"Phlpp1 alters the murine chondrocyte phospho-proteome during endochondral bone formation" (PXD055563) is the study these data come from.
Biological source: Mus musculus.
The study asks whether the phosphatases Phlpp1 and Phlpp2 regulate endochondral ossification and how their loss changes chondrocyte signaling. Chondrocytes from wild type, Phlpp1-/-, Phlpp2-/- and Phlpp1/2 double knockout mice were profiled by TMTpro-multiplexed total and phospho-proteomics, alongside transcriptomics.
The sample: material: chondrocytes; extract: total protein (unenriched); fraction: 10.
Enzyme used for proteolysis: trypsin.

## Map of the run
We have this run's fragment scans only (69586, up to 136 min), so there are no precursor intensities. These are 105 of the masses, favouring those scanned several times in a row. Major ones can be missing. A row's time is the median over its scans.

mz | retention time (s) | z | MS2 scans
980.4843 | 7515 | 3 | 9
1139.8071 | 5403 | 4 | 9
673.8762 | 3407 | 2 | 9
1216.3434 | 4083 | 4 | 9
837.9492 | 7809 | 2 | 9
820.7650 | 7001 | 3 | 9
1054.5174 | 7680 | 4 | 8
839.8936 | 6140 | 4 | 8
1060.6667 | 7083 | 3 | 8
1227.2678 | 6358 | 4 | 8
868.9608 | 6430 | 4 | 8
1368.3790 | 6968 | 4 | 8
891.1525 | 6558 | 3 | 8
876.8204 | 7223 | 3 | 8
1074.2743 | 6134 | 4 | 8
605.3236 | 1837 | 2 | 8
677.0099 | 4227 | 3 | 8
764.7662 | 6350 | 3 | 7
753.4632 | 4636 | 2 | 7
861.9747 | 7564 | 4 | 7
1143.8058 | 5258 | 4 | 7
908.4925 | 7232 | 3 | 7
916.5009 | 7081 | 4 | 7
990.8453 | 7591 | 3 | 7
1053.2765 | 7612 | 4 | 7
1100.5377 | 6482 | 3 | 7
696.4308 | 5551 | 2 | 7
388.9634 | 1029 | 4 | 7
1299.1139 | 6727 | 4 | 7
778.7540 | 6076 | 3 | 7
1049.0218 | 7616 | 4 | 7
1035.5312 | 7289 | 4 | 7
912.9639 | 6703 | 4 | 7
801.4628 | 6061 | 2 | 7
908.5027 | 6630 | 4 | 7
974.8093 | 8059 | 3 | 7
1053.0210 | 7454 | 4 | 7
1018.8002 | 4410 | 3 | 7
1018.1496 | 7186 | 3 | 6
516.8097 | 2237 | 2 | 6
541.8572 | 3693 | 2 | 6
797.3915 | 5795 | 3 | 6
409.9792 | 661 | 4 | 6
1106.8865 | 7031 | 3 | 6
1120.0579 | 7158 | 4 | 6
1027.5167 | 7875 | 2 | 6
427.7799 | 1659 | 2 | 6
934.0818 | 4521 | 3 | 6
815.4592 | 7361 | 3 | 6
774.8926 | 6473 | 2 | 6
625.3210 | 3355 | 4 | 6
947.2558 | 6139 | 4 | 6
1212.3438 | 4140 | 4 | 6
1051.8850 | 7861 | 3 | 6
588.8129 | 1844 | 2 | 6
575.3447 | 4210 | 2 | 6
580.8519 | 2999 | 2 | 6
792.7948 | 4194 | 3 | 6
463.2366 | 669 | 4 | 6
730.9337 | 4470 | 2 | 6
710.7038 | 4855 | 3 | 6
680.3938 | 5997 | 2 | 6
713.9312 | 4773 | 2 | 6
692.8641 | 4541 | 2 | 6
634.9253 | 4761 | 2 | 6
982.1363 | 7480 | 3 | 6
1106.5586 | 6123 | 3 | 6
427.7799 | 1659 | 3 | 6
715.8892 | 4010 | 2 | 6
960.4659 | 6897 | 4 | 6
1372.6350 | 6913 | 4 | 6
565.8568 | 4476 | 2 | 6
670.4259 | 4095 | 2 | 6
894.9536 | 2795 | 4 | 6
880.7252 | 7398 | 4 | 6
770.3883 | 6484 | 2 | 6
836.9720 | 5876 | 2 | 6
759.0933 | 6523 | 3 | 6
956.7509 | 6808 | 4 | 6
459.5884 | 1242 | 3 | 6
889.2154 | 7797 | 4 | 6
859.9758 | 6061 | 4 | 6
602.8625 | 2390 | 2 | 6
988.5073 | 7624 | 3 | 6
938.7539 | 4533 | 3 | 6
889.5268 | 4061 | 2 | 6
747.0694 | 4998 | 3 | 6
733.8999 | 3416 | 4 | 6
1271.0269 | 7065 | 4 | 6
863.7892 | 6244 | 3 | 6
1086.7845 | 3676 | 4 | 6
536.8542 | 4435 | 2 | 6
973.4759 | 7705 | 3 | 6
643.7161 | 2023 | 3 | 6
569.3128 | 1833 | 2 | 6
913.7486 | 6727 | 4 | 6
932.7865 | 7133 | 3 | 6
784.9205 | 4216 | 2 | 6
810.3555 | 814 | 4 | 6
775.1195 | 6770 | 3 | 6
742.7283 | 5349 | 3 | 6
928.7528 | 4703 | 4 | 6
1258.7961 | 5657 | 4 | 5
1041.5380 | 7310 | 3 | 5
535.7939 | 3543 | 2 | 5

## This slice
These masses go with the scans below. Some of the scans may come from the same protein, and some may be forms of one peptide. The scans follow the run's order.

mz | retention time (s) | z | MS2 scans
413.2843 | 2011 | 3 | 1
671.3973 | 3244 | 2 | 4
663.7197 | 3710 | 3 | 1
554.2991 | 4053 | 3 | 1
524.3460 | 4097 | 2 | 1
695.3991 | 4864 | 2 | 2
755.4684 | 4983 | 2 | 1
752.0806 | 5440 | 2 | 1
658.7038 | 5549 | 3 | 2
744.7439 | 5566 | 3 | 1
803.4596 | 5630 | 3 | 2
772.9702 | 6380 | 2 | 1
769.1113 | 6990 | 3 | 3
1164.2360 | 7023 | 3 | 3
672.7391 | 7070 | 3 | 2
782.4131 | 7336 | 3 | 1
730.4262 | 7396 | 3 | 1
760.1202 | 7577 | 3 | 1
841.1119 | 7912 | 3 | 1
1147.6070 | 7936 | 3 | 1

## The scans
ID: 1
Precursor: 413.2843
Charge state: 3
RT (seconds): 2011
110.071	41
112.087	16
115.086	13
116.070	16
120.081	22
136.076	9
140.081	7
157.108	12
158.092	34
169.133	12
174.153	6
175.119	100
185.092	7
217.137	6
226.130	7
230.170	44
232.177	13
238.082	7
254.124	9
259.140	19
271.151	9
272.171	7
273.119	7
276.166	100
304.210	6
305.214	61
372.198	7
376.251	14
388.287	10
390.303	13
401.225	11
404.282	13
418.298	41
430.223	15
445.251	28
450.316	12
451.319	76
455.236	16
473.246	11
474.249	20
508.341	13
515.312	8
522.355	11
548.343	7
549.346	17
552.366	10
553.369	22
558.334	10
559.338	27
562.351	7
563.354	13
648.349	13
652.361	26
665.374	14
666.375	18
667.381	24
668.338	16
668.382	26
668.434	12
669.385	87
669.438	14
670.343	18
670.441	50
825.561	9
Ion assignments: no ion series assigned
Rank 1: unknown

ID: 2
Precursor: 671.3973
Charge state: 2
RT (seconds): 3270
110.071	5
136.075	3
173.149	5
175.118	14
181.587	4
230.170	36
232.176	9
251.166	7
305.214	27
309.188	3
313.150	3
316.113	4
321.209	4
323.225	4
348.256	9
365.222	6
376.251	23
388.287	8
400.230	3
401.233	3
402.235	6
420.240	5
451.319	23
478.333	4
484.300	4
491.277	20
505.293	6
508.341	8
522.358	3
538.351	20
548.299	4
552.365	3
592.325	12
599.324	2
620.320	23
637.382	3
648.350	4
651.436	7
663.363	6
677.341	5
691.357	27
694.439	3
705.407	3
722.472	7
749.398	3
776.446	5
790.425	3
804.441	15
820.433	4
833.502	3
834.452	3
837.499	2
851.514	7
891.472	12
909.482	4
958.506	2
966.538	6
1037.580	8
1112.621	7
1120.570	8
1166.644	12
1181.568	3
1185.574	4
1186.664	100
Ion assignments: 305.214: intact tag; 691.357: b4; 620.320: b3; 451.319: y1; 376.251: b1; 491.277: b2; 538.351: y2; 804.441: b5; 891.472: b6; 592.325: a3; 348.256: a1; 722.472: y4; 851.514: y5; 651.436: y3; 966.538: y6; 663.363: a4; 776.446: a5; 316.113: int(DEA); 833.502: y5-H2O
Rank 1: [TMTpro]-ADEALSK[TMTpro], probability 0.99
From: DNA mismatch repair protein Msh6 (Msh6, P54276)

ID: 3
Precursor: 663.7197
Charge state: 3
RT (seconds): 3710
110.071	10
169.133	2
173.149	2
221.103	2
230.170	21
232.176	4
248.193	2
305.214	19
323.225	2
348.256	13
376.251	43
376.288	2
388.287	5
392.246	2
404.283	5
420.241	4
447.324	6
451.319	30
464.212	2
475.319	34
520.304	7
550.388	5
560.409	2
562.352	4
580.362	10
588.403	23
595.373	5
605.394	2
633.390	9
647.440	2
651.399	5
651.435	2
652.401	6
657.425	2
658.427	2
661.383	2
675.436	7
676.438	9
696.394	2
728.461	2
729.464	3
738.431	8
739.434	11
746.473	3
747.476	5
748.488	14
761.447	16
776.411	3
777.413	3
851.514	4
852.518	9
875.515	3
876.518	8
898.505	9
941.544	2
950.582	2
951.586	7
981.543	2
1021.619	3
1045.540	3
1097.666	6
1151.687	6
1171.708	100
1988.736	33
Ion assignments: 451.319: y1; 305.214: intact tag; 761.447: b4; 748.488: y4; 110.071: imm H; 898.505: b5; 633.390: b3; 520.304: b2; 1045.540: b6; 981.543: b6-CH4SO; 651.435: y3; 605.394: a3; 392.246: b1
Rank 1: [TMTpro]-SQLQHM[Oxidation]PVPSIK[TMTpro], probability 0.99
From: Replication protein A 32 kDa subunit (Rpa2, Q62193)
Probably co-isolated: [TMTpro]-AVLSAEK[TMTpro], 2+, precursor 663.42. Ions: 475.319: b2; 580.362: y2; 588.403: b3; 651.399: y3; 675.436: b4; 738.431: y4; 746.473: b5; 851.514: y5; 875.515: b6; 950.582: y6

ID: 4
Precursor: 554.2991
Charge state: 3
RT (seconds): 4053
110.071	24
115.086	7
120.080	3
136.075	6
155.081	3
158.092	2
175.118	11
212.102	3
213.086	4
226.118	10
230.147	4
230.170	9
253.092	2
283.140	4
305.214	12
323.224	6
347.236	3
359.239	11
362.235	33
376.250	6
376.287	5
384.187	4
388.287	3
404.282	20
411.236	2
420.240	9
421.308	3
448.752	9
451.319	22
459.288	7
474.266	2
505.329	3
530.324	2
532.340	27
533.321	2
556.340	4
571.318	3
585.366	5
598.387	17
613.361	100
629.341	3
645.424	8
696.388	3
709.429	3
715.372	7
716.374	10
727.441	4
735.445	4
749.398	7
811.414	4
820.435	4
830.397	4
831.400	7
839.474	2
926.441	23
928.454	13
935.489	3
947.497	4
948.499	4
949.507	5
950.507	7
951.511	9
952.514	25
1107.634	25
Ion assignments: 110.071: imm H; 926.441: b5; 451.319: y1; 598.387: y2; 305.214: intact tag; 420.240: b1; 136.075: imm Y; 948.499: y5-H2O isotope; 735.445: y3; 811.414: b4; 947.497: y5-H2O; 696.388: b3; 120.080: imm F; 505.329: a2; 533.321: b2
Rank 1: [TMTpro]-DLYDDHFK[TMTpro], probability 0.99
From: E3 ubiquitin-protein ligase HECTD1 (Hectd1, Q69ZR2)

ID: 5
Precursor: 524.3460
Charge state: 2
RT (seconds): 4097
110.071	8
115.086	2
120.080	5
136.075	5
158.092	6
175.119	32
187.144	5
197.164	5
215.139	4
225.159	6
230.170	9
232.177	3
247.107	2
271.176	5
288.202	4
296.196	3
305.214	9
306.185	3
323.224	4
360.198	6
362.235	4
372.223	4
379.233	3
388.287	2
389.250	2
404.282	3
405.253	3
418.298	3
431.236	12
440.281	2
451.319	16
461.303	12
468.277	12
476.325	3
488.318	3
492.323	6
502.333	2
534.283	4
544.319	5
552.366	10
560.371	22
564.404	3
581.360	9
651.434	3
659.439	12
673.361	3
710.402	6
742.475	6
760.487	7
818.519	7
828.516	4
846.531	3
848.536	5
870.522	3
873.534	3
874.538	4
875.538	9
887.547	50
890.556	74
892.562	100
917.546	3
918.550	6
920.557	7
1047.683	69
Ion assignments: 1047.683: precursor; 175.119: y1; 560.371: b3; 461.303: b2; 659.439: b4; 305.214: intact tag; 760.487: b5; 742.475: b5-H2O; 158.092: y1-NH3; 271.176: y2-NH3; 288.202: y2; 362.235: b1; 372.223: y3-NH3; 488.318: y4; 389.250: y3
Rank 1: [TMTpro]-GVVVTLR, probability 0.99
From: E3 ubiquitin-protein ligase HECTD1 (Hectd1, Q69ZR2)

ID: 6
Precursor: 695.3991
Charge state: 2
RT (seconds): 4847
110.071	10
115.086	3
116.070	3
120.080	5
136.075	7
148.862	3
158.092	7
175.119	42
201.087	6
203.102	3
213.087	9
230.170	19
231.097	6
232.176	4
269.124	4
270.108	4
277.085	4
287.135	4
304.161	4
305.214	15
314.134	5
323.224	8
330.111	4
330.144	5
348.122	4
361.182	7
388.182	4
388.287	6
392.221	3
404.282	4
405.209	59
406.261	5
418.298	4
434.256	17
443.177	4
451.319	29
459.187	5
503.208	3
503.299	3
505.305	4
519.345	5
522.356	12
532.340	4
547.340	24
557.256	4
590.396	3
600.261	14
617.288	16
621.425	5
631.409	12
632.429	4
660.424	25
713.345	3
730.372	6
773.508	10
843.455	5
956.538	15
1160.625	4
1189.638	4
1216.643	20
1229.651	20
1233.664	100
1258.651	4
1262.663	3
Ion assignments: 405.209: y3; 175.119: y1; 660.424: b3; 547.340: b2; 434.256: b1; 617.288: y5; 305.214: intact tag; 956.538: y8; 600.261: y5-NH3; 773.508: b4; 213.087: int(PD); 158.092: y1-NH3; 231.097: int(TE); 730.372: y6; 314.134: int(PDT); 406.261: a1; 843.455: y7; 519.345: a2; 443.177: int(PDTE); 304.161: y2; 388.182: y3-NH3; 632.429: a3; 287.135: y2-NH3; 203.102: int(TE-CO); 713.345: y6-NH3; 503.208: y4-NH3
Rank 1: [TMTpro]-ELLLPDTER, probability 0.99
From: Importin-4 (Ipo4, Q8VI75)

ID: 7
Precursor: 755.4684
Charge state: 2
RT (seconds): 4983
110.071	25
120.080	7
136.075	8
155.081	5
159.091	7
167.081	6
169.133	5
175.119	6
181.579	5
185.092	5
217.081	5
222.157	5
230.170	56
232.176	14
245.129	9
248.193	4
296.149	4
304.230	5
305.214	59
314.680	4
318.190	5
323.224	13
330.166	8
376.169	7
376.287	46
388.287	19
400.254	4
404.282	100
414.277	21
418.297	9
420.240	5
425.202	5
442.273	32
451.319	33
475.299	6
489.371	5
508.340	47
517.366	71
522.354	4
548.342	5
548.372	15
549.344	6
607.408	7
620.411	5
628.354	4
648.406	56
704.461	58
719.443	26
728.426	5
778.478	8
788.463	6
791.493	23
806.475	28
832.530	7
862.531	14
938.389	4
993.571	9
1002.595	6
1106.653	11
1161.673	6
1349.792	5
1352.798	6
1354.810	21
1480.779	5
Ion assignments: 404.282: b1; 517.366: b2; 305.214: intact tag; 704.461: y4; 648.406: b3; 508.340: y2; 376.287: a1; 451.319: y1; 806.475: b5; 719.443: b4; 791.493: y5; 862.531: y6; 1106.653: y8; 993.571: y7; 778.478: a5; 607.408: y3; 788.463: b5-H2O; 167.081: int(SP-H2O); 1002.595: b7; 185.092: int(SP); 620.411: a3; 489.371: a2
Rank 1: [TMTpro]-VLMASPVGK[TMTpro], probability 0.99
From: Importin-4 (Ipo4, Q8VI75)

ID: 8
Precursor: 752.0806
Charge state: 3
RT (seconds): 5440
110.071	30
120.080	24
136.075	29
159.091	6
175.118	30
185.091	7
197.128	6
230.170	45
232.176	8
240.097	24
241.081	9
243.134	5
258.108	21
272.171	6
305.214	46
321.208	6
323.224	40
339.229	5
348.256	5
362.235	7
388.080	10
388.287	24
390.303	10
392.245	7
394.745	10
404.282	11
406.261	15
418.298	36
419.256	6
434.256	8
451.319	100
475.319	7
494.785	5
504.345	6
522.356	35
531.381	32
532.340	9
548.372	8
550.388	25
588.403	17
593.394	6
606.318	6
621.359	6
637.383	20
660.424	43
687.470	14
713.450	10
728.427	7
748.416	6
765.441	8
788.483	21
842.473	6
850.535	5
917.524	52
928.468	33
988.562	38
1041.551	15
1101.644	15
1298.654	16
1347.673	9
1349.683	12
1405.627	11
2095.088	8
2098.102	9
Ion assignments: 451.319: y1; 917.524: b5; 305.214: intact tag; 660.424: b3; 988.562: b6; 418.298: b1; 522.356: y2; 531.381: b2; 788.483: b4; 637.383: y3; 1101.644: b7; 390.303: a1; 765.441: y4; 504.345: y2-H2O; 748.416: y4-NH3
Rank 1: [TMTpro]-LLEQEALMEQQDAK[TMTpro], probability 0.99
From: Formin-like protein 2 (Fmnl2, A2APV2)

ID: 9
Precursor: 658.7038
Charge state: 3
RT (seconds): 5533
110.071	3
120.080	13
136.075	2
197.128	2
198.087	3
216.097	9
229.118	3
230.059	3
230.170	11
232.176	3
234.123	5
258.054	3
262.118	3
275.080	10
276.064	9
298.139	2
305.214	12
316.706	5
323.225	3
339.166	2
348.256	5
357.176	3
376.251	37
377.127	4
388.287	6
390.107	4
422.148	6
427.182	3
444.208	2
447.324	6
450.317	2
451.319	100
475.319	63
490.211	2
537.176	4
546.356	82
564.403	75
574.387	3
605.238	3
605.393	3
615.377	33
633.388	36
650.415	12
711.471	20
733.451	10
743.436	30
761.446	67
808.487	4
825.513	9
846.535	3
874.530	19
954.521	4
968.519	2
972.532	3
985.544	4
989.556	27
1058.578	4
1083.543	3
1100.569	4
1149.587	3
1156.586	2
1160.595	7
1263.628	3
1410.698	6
Ion assignments: 451.319: y1; 546.356: b3; 564.403: y2; 761.446: b5; 475.319: b2; 376.251: b1; 633.388: b4; 615.377: b4-H2O; 743.436: b5-H2O; 989.556: b7; 711.471: y3; 874.530: b6; 120.080: imm F; 305.214: intact tag; 275.080: int(C[Carbamidomethyl]N); 733.451: a5; 216.097: int(SQ); 825.513: y4; 276.064: int(DC[Carbamidomethyl]); 422.148: int(C[Carbamidomethyl]NF); 447.324: a2; 1410.698: b10; 348.256: a1; 234.123: int(NF-CO); 390.107: int(DC[Carbamidomethyl]N); 808.487: y4-NH3; 1100.569: y6; 985.544: y5; 537.176: int(DC[Carbamidomethyl]NF); 605.393: a4; 198.087: int(SQ-H2O); 229.118: int(LD); 972.532: b7-NH3; 1149.587: b8; 846.535: a6; 262.118: int(NF); 1083.543: y6-NH3; 357.176: int(QLD); 1263.628: b9; 444.208: int(SQLD); 968.519: y5-NH3
Rank 1: [TMTpro]-AVASQLDC[Carbamidomethyl]NFLK[TMTpro], probability 0.99
From: 26S proteasome regulatory subunit 10B (Psmc6, P62334)

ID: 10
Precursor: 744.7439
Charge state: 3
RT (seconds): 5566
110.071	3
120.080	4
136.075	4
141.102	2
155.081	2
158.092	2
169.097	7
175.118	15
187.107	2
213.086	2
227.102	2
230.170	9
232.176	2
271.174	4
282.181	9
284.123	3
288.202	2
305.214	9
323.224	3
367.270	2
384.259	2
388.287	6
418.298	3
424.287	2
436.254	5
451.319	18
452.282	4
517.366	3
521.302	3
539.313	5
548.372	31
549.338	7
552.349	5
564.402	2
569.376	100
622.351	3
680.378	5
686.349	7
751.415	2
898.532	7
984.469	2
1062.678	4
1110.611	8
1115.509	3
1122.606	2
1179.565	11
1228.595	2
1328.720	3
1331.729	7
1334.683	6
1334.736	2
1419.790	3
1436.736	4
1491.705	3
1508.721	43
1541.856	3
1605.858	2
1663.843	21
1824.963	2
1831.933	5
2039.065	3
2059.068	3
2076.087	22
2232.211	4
Ion assignments: 569.376: y5; 1663.843: b12; 175.118: y1; 305.214: intact tag; 282.181: int(PAL); 1110.611: y10; 549.338: b2; 169.097: int(PA); 898.532: y8; 1334.683: b9; 552.349: y5-NH3; 436.254: b1; 680.378: b3; 1831.933: b14; 271.174: y2-NH3; 2232.211: precursor; 284.123: int(DPA); 384.259: y3-NH3; 141.102: int(PA-CO); 751.415: b4; 158.092: y1-NH3; 1122.606: b7; 288.202: y2; 213.086: int(PD)
Rank 1: [TMTpro]-MIMATNRPDTLDPALLR, probability 0.99
From: 26S proteasome regulatory subunit 10B (Psmc6, P62334)

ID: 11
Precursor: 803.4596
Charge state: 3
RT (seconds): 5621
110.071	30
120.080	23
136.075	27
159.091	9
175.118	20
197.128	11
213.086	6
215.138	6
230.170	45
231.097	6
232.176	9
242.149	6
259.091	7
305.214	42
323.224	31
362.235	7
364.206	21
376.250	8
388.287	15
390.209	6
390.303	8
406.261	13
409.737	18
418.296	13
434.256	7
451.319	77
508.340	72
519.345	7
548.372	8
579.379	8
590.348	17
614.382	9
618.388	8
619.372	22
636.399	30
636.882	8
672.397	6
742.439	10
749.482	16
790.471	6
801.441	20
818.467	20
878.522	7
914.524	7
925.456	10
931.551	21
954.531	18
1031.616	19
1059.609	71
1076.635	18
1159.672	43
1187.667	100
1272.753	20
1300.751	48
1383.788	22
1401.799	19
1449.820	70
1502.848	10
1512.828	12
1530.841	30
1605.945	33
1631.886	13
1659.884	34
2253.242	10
Ion assignments: 1187.667: b7; 451.319: y1; 508.340: y2; 1059.609: b6; 1300.751: b8; 1159.672: a7; 305.214: intact tag; 1659.884: b11; 1530.841: b10; 636.399: y3; 619.372: y3-NH3; 1383.788: b9-H2O; 931.551: b5; 1272.753: a8; 818.467: b4; 801.441: b4-NH3; 1031.616: a6; 1401.799: b9; 409.737: b4^2; 749.482: y4; 1631.886: a11; 1512.828: b10-H2O; 197.128: int(LT-H2O); 1502.848: a10; 618.388: y3-H2O; 259.091: int(EE); 878.522: y5; 914.524: b5-NH3; 242.149: int(IQ); 672.397: b3-NH3; 790.471: a4; 213.086: int(TE-H2O); 215.138: int(LT); 231.097: int(TE)
Rank 1: [TMTpro]-REVEIQQLTEELQGK[TMTpro], probability 0.99
From: Structural maintenance of chromosomes protein 5 (Smc5, Q8CG46)

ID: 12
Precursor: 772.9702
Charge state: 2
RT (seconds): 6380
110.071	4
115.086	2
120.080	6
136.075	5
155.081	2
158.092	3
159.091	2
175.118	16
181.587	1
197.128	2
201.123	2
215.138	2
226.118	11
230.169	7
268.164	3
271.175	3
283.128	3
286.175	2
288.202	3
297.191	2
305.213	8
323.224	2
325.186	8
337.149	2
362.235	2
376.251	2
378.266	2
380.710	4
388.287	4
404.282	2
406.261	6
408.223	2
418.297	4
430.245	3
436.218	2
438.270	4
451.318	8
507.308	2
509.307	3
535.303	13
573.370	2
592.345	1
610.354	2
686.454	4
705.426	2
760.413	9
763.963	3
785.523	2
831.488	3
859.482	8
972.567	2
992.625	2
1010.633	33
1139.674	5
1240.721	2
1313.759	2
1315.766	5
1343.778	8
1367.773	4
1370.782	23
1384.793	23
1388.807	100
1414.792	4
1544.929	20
Ion assignments: 1010.633: y9; 1544.929: precursor; 175.118: y1; 535.303: b2; 760.413: b4; 859.482: b5; 305.213: intact tag; 325.186: int(PQV); 406.261: b1; 1139.674: y10; 438.270: int(PQVL); 686.454: y6; 288.202: y2; 268.164: int(LAT-H2O); 271.175: y2-NH3; 158.092: y1-NH3; 763.963: precursor-H2O^2; 509.307: int(PQVLA); 831.488: a5; 573.370: y5; 507.308: a2; 972.567: b6; 785.523: y7; 992.625: y9-H2O; 610.354: int(PQVLAT); 286.175: int(LAT); 378.266: a1
Rank 1: [TMTpro]-TEPQVLATLLR, probability 0.99
From: Importin-4 (Ipo4, Q8VI75)

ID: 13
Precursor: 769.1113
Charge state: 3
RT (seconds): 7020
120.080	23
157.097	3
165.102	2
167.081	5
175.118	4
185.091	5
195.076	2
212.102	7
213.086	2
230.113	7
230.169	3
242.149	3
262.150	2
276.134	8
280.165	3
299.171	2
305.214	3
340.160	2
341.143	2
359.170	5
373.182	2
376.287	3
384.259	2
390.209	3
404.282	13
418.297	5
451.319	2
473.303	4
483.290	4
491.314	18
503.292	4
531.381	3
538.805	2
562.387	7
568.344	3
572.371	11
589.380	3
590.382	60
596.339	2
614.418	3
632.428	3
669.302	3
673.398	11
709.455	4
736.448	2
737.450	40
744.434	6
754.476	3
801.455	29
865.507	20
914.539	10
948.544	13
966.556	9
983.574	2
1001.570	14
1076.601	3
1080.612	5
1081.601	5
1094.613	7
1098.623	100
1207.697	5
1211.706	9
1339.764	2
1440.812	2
Ion assignments: 1098.623: y11; 590.382: b3; 737.450: b4; 801.455: y8; 120.080: imm F; 865.507: b5; 491.314: b2; 1001.570: y10; 404.282: b1; 948.544: b6-H2O; 572.371: b3-H2O; 673.398: y6; 914.539: y9; 966.556: b6; 1211.706: y12; 276.134: int(FQ); 1094.613: b7; 562.387: a3; 212.102: int(QT-H2O); 230.113: int(QT); 744.434: y7; 1207.697: b8; 1081.601: y11-NH3; 185.091: int(PS); 1080.612: y11-H2O; 167.081: int(PS-H2O); 503.292: y4; 175.118: y1; 709.455: a4; 473.303: b2-H2O; 305.214: intact tag; 376.287: a1; 1076.601: b7-H2O; 157.097: int(PS-CO); 242.149: int(QL); 390.209: y3; 262.150: y2; 373.182: y3-NH3; 1339.764: y13; 1440.812: y14; 299.171: int(LGAG)
Rank 1: [TMTpro]-VSVFQTQLPSLGAGLLQSR, probability 0.99
From: SEC24 homolog B, COPII coat complex component (Sec24b, Q80ZX0)

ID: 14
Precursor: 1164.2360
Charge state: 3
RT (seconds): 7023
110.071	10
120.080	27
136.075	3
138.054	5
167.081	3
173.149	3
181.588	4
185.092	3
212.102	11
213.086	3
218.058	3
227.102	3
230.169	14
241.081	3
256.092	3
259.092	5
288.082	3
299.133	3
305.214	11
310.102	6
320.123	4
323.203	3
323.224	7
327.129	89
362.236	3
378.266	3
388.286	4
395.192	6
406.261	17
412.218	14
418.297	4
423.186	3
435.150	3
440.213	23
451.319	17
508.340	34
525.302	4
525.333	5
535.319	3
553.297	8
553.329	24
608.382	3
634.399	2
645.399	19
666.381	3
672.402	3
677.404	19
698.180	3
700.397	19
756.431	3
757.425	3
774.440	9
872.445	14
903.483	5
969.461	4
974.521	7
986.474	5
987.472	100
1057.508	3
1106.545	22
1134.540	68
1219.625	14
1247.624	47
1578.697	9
Ion assignments: 987.472: b6; 327.129: int(PND); 1134.540: b7; 1247.624: b8; 508.340: y2; 120.080: imm F; 553.329: b2; 440.213: int(IPND); 1106.545: a7; 700.397: b3; 645.399: y3; 451.319: y1; 406.261: b1; 1219.625: a8; 872.445: b5; 212.102: int(PN); 305.214: intact tag; 110.071: imm H; 774.440: y4; 1578.697: y11; 553.297: int(PNDIL); 974.521: y6; 259.092: int(EE); 525.333: a2; 903.483: y5; 320.123: int(FGD); 969.461: b6-H2O; 535.319: b2-H2O; 435.150: int(FGDD); 323.203: y3^2; 672.402: a3; 378.266: a1; 757.425: b4; 241.081: int(EE-H2O); 288.082: int(GDD); 218.058: int(GC[Carbamidomethyl]); 756.431: y4-H2O; 666.381: int(PNDILI)
Rank 1: [TMTpro]-TFFGDDFIPNDILIGC[Carbamidomethyl]EEEAEEHGK[TMTpro], probability 0.99
From: DNA mismatch repair protein Msh6 (Msh6, P54276)

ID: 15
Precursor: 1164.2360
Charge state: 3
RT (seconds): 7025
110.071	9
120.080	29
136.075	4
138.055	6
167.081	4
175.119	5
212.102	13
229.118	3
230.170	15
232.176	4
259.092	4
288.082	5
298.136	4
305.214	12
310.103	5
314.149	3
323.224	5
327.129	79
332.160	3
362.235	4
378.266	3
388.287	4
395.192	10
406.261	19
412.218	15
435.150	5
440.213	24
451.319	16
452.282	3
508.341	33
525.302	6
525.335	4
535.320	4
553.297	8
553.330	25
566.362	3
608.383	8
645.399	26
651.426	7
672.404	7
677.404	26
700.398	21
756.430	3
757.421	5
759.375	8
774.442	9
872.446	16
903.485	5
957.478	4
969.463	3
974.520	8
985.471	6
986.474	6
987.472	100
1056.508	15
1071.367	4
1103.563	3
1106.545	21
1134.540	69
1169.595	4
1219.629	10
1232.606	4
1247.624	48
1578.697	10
The same precursor as scan 14 and at about the same time. Shared peaks include scan 14's b8, y1, y2, y3, y4, y5, y6 and y11.
Ion assignments: 987.472: b6; 327.129: int(PND); 1134.540: b7; 1247.624: b8; 508.341: y2; 120.080: imm F; 645.399: y3; 553.330: b2; 440.213: int(IPND); 1106.545: a7; 700.398: b3; 406.261: b1; 872.446: b5; 451.319: y1; 212.102: int(PN); 305.214: intact tag; 1578.697: y11; 1219.629: a8; 110.071: imm H; 774.442: y4; 553.297: int(PNDIL); 974.520: y6; 672.404: a3; 903.485: y5; 757.421: b4; 288.082: int(GDD); 435.150: int(FGDD); 525.335: a2; 259.092: int(EE); 535.320: b2-H2O; 1232.606: y8; 756.430: y4-H2O; 1103.563: y7; 229.118: int(DI); 378.266: a1; 969.463: b6-H2O
Rank 1: [TMTpro]-TFFGDDFIPNDILIGC[Carbamidomethyl]EEEAEEHGK[TMTpro], probability 0.99
From: DNA mismatch repair protein Msh6 (Msh6, P54276)

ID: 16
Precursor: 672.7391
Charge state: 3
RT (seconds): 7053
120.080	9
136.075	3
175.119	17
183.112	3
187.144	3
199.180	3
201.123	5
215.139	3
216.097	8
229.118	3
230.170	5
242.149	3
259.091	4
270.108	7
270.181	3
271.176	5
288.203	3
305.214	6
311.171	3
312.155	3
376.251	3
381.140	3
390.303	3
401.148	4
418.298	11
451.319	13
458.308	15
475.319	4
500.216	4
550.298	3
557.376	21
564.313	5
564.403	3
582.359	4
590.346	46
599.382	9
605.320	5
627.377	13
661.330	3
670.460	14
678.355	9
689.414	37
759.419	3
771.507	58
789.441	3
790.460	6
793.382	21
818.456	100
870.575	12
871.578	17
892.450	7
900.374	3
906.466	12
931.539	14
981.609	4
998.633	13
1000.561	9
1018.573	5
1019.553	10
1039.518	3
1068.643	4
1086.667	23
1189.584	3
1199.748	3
Ion assignments: 818.456: b5; 771.507: y7; 590.346: b3; 689.414: b4; 557.376: y5; 175.119: y1; 458.308: y4; 931.539: b6; 670.460: y6; 998.633: y9; 870.575: y8; 418.298: b1; 1000.561: b7-H2O; 216.097: int(SQ); 790.460: a5; 305.214: intact tag; 1018.573: b7; 271.176: y2-NH3; 201.123: int(IS); 1068.643: y10-NH3; 475.319: b2; 981.609: y9-NH3; 215.139: int(TI); 187.144: int(TI-CO); 183.112: int(IS-H2O); 288.203: y2; 229.118: int(VE); 390.303: a1; 270.181: int(IVG)
Rank 1: [TMTpro]-IGDVEISQVTIVGIIR, probability 0.99
From: Replication protein A 32 kDa subunit (Rpa2, Q62193)

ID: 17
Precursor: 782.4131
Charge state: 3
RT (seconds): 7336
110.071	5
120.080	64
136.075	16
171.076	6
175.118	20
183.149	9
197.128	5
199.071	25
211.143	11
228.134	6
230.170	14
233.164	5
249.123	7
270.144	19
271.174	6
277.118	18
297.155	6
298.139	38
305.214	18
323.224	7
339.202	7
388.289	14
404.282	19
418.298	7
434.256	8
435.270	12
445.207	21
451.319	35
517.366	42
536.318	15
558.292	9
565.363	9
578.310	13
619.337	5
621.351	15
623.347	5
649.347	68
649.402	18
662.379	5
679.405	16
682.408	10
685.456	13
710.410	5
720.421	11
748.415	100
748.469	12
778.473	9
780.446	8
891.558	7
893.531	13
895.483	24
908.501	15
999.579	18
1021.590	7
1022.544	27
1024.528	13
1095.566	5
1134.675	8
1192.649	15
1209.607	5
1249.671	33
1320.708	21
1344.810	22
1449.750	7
Ion assignments: 748.415: b5; 649.347: b4; 120.080: imm F; 1249.671: y11; 1022.544: y8; 895.483: b6; 1320.708: y12; 175.118: y1; 305.214: intact tag; 649.402: y5; 277.118: int(FE); 536.318: y4; 908.501: y7; 1192.649: y10; 621.351: a4; 578.310: b3; 1024.528: b7; 748.469: y6; 435.270: y3; 720.421: a5; 434.256: b1; 249.123: int(TF); 1449.750: y13; 228.134: int(LN); 271.174: y2-NH3; 1209.607: b10; 1095.566: b8
Rank 1: [TMTpro]-ESGAVFEAGGLNC[Carbamidomethyl]VLTFIR isolated at M+1, probability 0.99
From: E3 ubiquitin-protein ligase HECTD1 (Hectd1, Q69ZR2)

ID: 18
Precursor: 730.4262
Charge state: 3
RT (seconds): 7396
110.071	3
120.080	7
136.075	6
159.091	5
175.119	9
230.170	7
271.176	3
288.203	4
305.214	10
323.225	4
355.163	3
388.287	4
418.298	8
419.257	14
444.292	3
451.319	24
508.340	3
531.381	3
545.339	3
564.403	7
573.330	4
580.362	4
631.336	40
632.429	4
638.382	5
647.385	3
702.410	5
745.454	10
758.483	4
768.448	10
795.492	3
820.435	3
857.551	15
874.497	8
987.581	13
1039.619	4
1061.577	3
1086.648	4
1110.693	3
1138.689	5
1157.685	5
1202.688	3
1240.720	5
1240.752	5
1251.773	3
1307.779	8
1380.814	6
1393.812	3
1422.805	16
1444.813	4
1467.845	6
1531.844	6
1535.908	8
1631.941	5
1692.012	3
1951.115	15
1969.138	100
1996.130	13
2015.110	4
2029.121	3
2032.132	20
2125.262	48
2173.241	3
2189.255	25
Ion assignments: 2189.255: precursor; 987.581: y9; 745.454: y7; 305.214: intact tag; 175.119: y1; 874.497: y8; 1535.908: y15-CH4SO; 1531.844: b11; 1467.845: b11-CH4SO; 1380.814: b10-CH4SO; 1138.689: b8-CH4SO; 1240.720: y12-CH4SO; 1157.685: y11; 1086.648: y10; 288.203: y2; 1039.619: b7-CH4SO; 1444.813: b10; 573.330: b2-NH3; 1251.773: b9-CH4SO; 1202.688: b8; 1692.012: y16-CH4SO; 271.176: y2-NH3; 545.339: y5; 444.292: y4
Rank 1: [TMTpro]-ERPVVM[Oxidation]AVLESLTGVLR, probability 0.90
From: Importin-4 (Ipo4, Q8VI75)

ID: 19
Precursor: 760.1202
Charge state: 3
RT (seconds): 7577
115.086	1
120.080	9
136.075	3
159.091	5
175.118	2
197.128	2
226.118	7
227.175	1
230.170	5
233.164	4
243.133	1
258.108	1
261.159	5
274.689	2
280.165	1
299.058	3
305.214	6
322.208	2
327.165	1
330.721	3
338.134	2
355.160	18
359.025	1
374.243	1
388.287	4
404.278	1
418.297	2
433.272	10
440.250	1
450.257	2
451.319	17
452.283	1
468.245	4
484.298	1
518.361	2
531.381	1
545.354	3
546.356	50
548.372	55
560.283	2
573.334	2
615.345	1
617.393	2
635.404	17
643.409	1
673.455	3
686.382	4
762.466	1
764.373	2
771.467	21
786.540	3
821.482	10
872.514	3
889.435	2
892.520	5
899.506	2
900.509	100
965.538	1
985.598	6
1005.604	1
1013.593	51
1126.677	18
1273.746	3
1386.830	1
Ion assignments: 900.509: b5; 548.372: y2; 1013.593: b6; 546.356: b2; 771.467: b4; 355.160: int(PQE); 1126.677: b7; 451.319: y1; 635.404: y3; 433.272: b1; 821.482: y4; 120.080: imm F; 226.118: int(PQ); 305.214: intact tag; 985.598: a6; 159.091: imm W; 261.159: int(IF); 892.520: y5; 468.245: int(LPQE); 233.164: int(IF-CO); 872.514: a5; 1273.746: b8; 274.689: y2^2; 518.361: a2; 617.393: y3-H2O; 1005.604: y6; 1386.830: b9; 243.133: int(EI); 374.243: int(IIF); 643.409: b3; 258.108: int(QE); 227.175: int(II)
Rank 1: [TMTpro]-QLPQEIIFLAWSPK[TMTpro], probability 0.99
From: Anaphase-promoting complex subunit 4 (Anapc4, Q91W96)

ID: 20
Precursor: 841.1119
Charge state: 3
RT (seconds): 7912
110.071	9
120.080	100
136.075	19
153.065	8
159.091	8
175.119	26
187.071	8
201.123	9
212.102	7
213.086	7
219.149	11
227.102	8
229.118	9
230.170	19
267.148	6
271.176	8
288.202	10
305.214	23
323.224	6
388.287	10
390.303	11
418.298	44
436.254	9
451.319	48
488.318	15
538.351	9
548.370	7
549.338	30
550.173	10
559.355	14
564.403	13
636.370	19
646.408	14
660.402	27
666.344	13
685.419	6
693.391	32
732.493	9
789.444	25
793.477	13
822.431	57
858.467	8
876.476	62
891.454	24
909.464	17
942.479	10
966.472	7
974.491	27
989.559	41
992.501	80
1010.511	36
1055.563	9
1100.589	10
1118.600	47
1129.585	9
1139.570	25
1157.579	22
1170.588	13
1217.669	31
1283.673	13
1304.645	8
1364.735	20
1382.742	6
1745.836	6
Ion assignments: 120.080: imm F; 992.501: b7-H2O; 876.476: y8; 822.431: b5; 1118.600: y10; 418.298: b1; 989.559: y9; 1010.511: b7; 693.391: b4; 1217.669: y11; 549.338: b2; 660.402: y6; 175.119: y1; 1139.570: b8-H2O; 789.444: y7; 891.454: b6-H2O; 305.214: intact tag; 1157.579: b8; 1364.735: y12; 636.370: b3; 909.464: b6; 488.318: y4; 559.355: y5; 390.303: a1; 288.202: y2; 1100.589: y10-H2O; 229.118: int(VE); 1129.585: a8; 201.123: int(LS); 858.467: y8-H2O; 187.071: int(GE); 1304.645: b9; 271.176: y2-NH3
Rank 1: [TMTpro]-IMSGESTFFVELSETASILR, probability 0.99
From: DNA mismatch repair protein Msh6 (Msh6, P54276)

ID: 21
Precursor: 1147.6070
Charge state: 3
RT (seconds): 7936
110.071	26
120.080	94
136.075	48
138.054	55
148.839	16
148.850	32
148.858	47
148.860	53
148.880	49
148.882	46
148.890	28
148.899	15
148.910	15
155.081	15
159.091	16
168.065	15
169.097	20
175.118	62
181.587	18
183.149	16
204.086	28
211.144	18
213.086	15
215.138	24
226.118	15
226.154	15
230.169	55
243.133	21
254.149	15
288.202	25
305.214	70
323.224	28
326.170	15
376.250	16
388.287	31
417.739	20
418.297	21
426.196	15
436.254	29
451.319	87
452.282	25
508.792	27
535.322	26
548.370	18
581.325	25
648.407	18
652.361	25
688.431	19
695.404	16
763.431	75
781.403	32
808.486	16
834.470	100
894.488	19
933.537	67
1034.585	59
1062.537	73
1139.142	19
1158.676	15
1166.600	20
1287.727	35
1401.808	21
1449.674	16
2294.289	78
Ion assignments: 834.470: b5; 120.080: imm F; 763.431: b4; 1062.537: y10; 305.214: intact tag; 933.537: b6; 175.118: y1; 1034.585: b7; 436.254: b1; 535.322: b2; 648.407: b3; 1449.674: y14
Rank 1: [TMTpro]-MVLDAVTLNNLEIFLNGTN[Deamidated]GSTEGTLLER isolated at M+1, probability 0.70; [TMTpro]-MVLDAVTLNNLEIFLN[Deamidated]GTNGSTEGTLLER isolated at M+1, probability 0.15
From: DNA mismatch repair protein Msh6 (Msh6, P54276)

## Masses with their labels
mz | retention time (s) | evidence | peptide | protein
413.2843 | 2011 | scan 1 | not assigned | -
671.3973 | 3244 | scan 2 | [TMTpro]-ADEALSK[TMTpro] | Msh6
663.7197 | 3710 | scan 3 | [TMTpro]-SQLQHM[Oxidation]PVPSIK[TMTpro] | Rpa2
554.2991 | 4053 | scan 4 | [TMTpro]-DLYDDHFK[TMTpro] | Hectd1
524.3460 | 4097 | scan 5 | [TMTpro]-GVVVTLR | Hectd1
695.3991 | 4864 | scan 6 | [TMTpro]-ELLLPDTER | Ipo4
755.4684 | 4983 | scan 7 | [TMTpro]-VLMASPVGK[TMTpro] | Ipo4
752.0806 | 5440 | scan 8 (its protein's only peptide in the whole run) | [TMTpro]-LLEQEALMEQQDAK[TMTpro] | Fmnl2 (rests on one peptide)
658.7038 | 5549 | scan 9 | [TMTpro]-AVASQLDC[Carbamidomethyl]NFLK[TMTpro] | Psmc6
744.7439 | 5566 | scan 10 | [TMTpro]-MIMATNRPDTLDPALLR | Psmc6
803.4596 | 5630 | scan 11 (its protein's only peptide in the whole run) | [TMTpro]-REVEIQQLTEELQGK[TMTpro] | Smc5 (rests on one peptide)
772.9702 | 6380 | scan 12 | [TMTpro]-TEPQVLATLLR | Ipo4
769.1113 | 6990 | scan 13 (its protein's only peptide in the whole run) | [TMTpro]-VSVFQTQLPSLGAGLLQSR | Sec24b (rests on one peptide)
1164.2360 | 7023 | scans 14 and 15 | [TMTpro]-TFFGDDFIPNDILIGC[Carbamidomethyl]EEEAEEHGK[TMTpro] | Msh6
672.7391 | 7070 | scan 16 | [TMTpro]-IGDVEISQVTIVGIIR | Rpa2
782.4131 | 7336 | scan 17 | [TMTpro]-ESGAVFEAGGLNC[Carbamidomethyl]VLTFIR isolated at M+1 | Hectd1
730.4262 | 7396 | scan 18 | [TMTpro]-ERPVVM[Oxidation]AVLESLTGVLR | Ipo4
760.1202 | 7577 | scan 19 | [TMTpro]-QLPQEIIFLAWSPK[TMTpro] | Anapc4
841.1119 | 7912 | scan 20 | [TMTpro]-IMSGESTFFVELSETASILR | Msh6
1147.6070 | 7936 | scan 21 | [TMTpro]-MVLDAVTLNNLEIFLNGTN[Deamidated]GSTEGTLLER isolated at M+1 (uncertain) | Msh6

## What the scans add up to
- Scans 2, 14, 15, 20 and 21: 4 peptides of DNA mismatch repair protein Msh6 (Msh6, P54276). These scans cover residues 179-185, 730-758, 1100-1124 and 1181-1200 of its 1358 residues.
- Scans 3 and 16: 2 peptides of Replication protein A 32 kDa subunit (Rpa2, Q62193). These scans cover residues 66-81 and 232-243 of its 270 residues.
- Scans 4, 5 and 17: 3 peptides of E3 ubiquitin-protein ligase HECTD1 (Hectd1, Q69ZR2). These scans cover residues 134-152, 840-847 and 855-861 of its 2618 residues.
- Scans 6, 7, 12 and 18: 4 peptides of Importin-4 (Ipo4, Q8VI75). These scans cover residues 12-20, 766-782 and 969-988 of its 1082 residues.
- Scans 9 and 10: 2 peptides of 26S proteasome regulatory subunit 10B (Psmc6, P62334). These scans cover residues 186-197 and 275-291 of its 389 residues.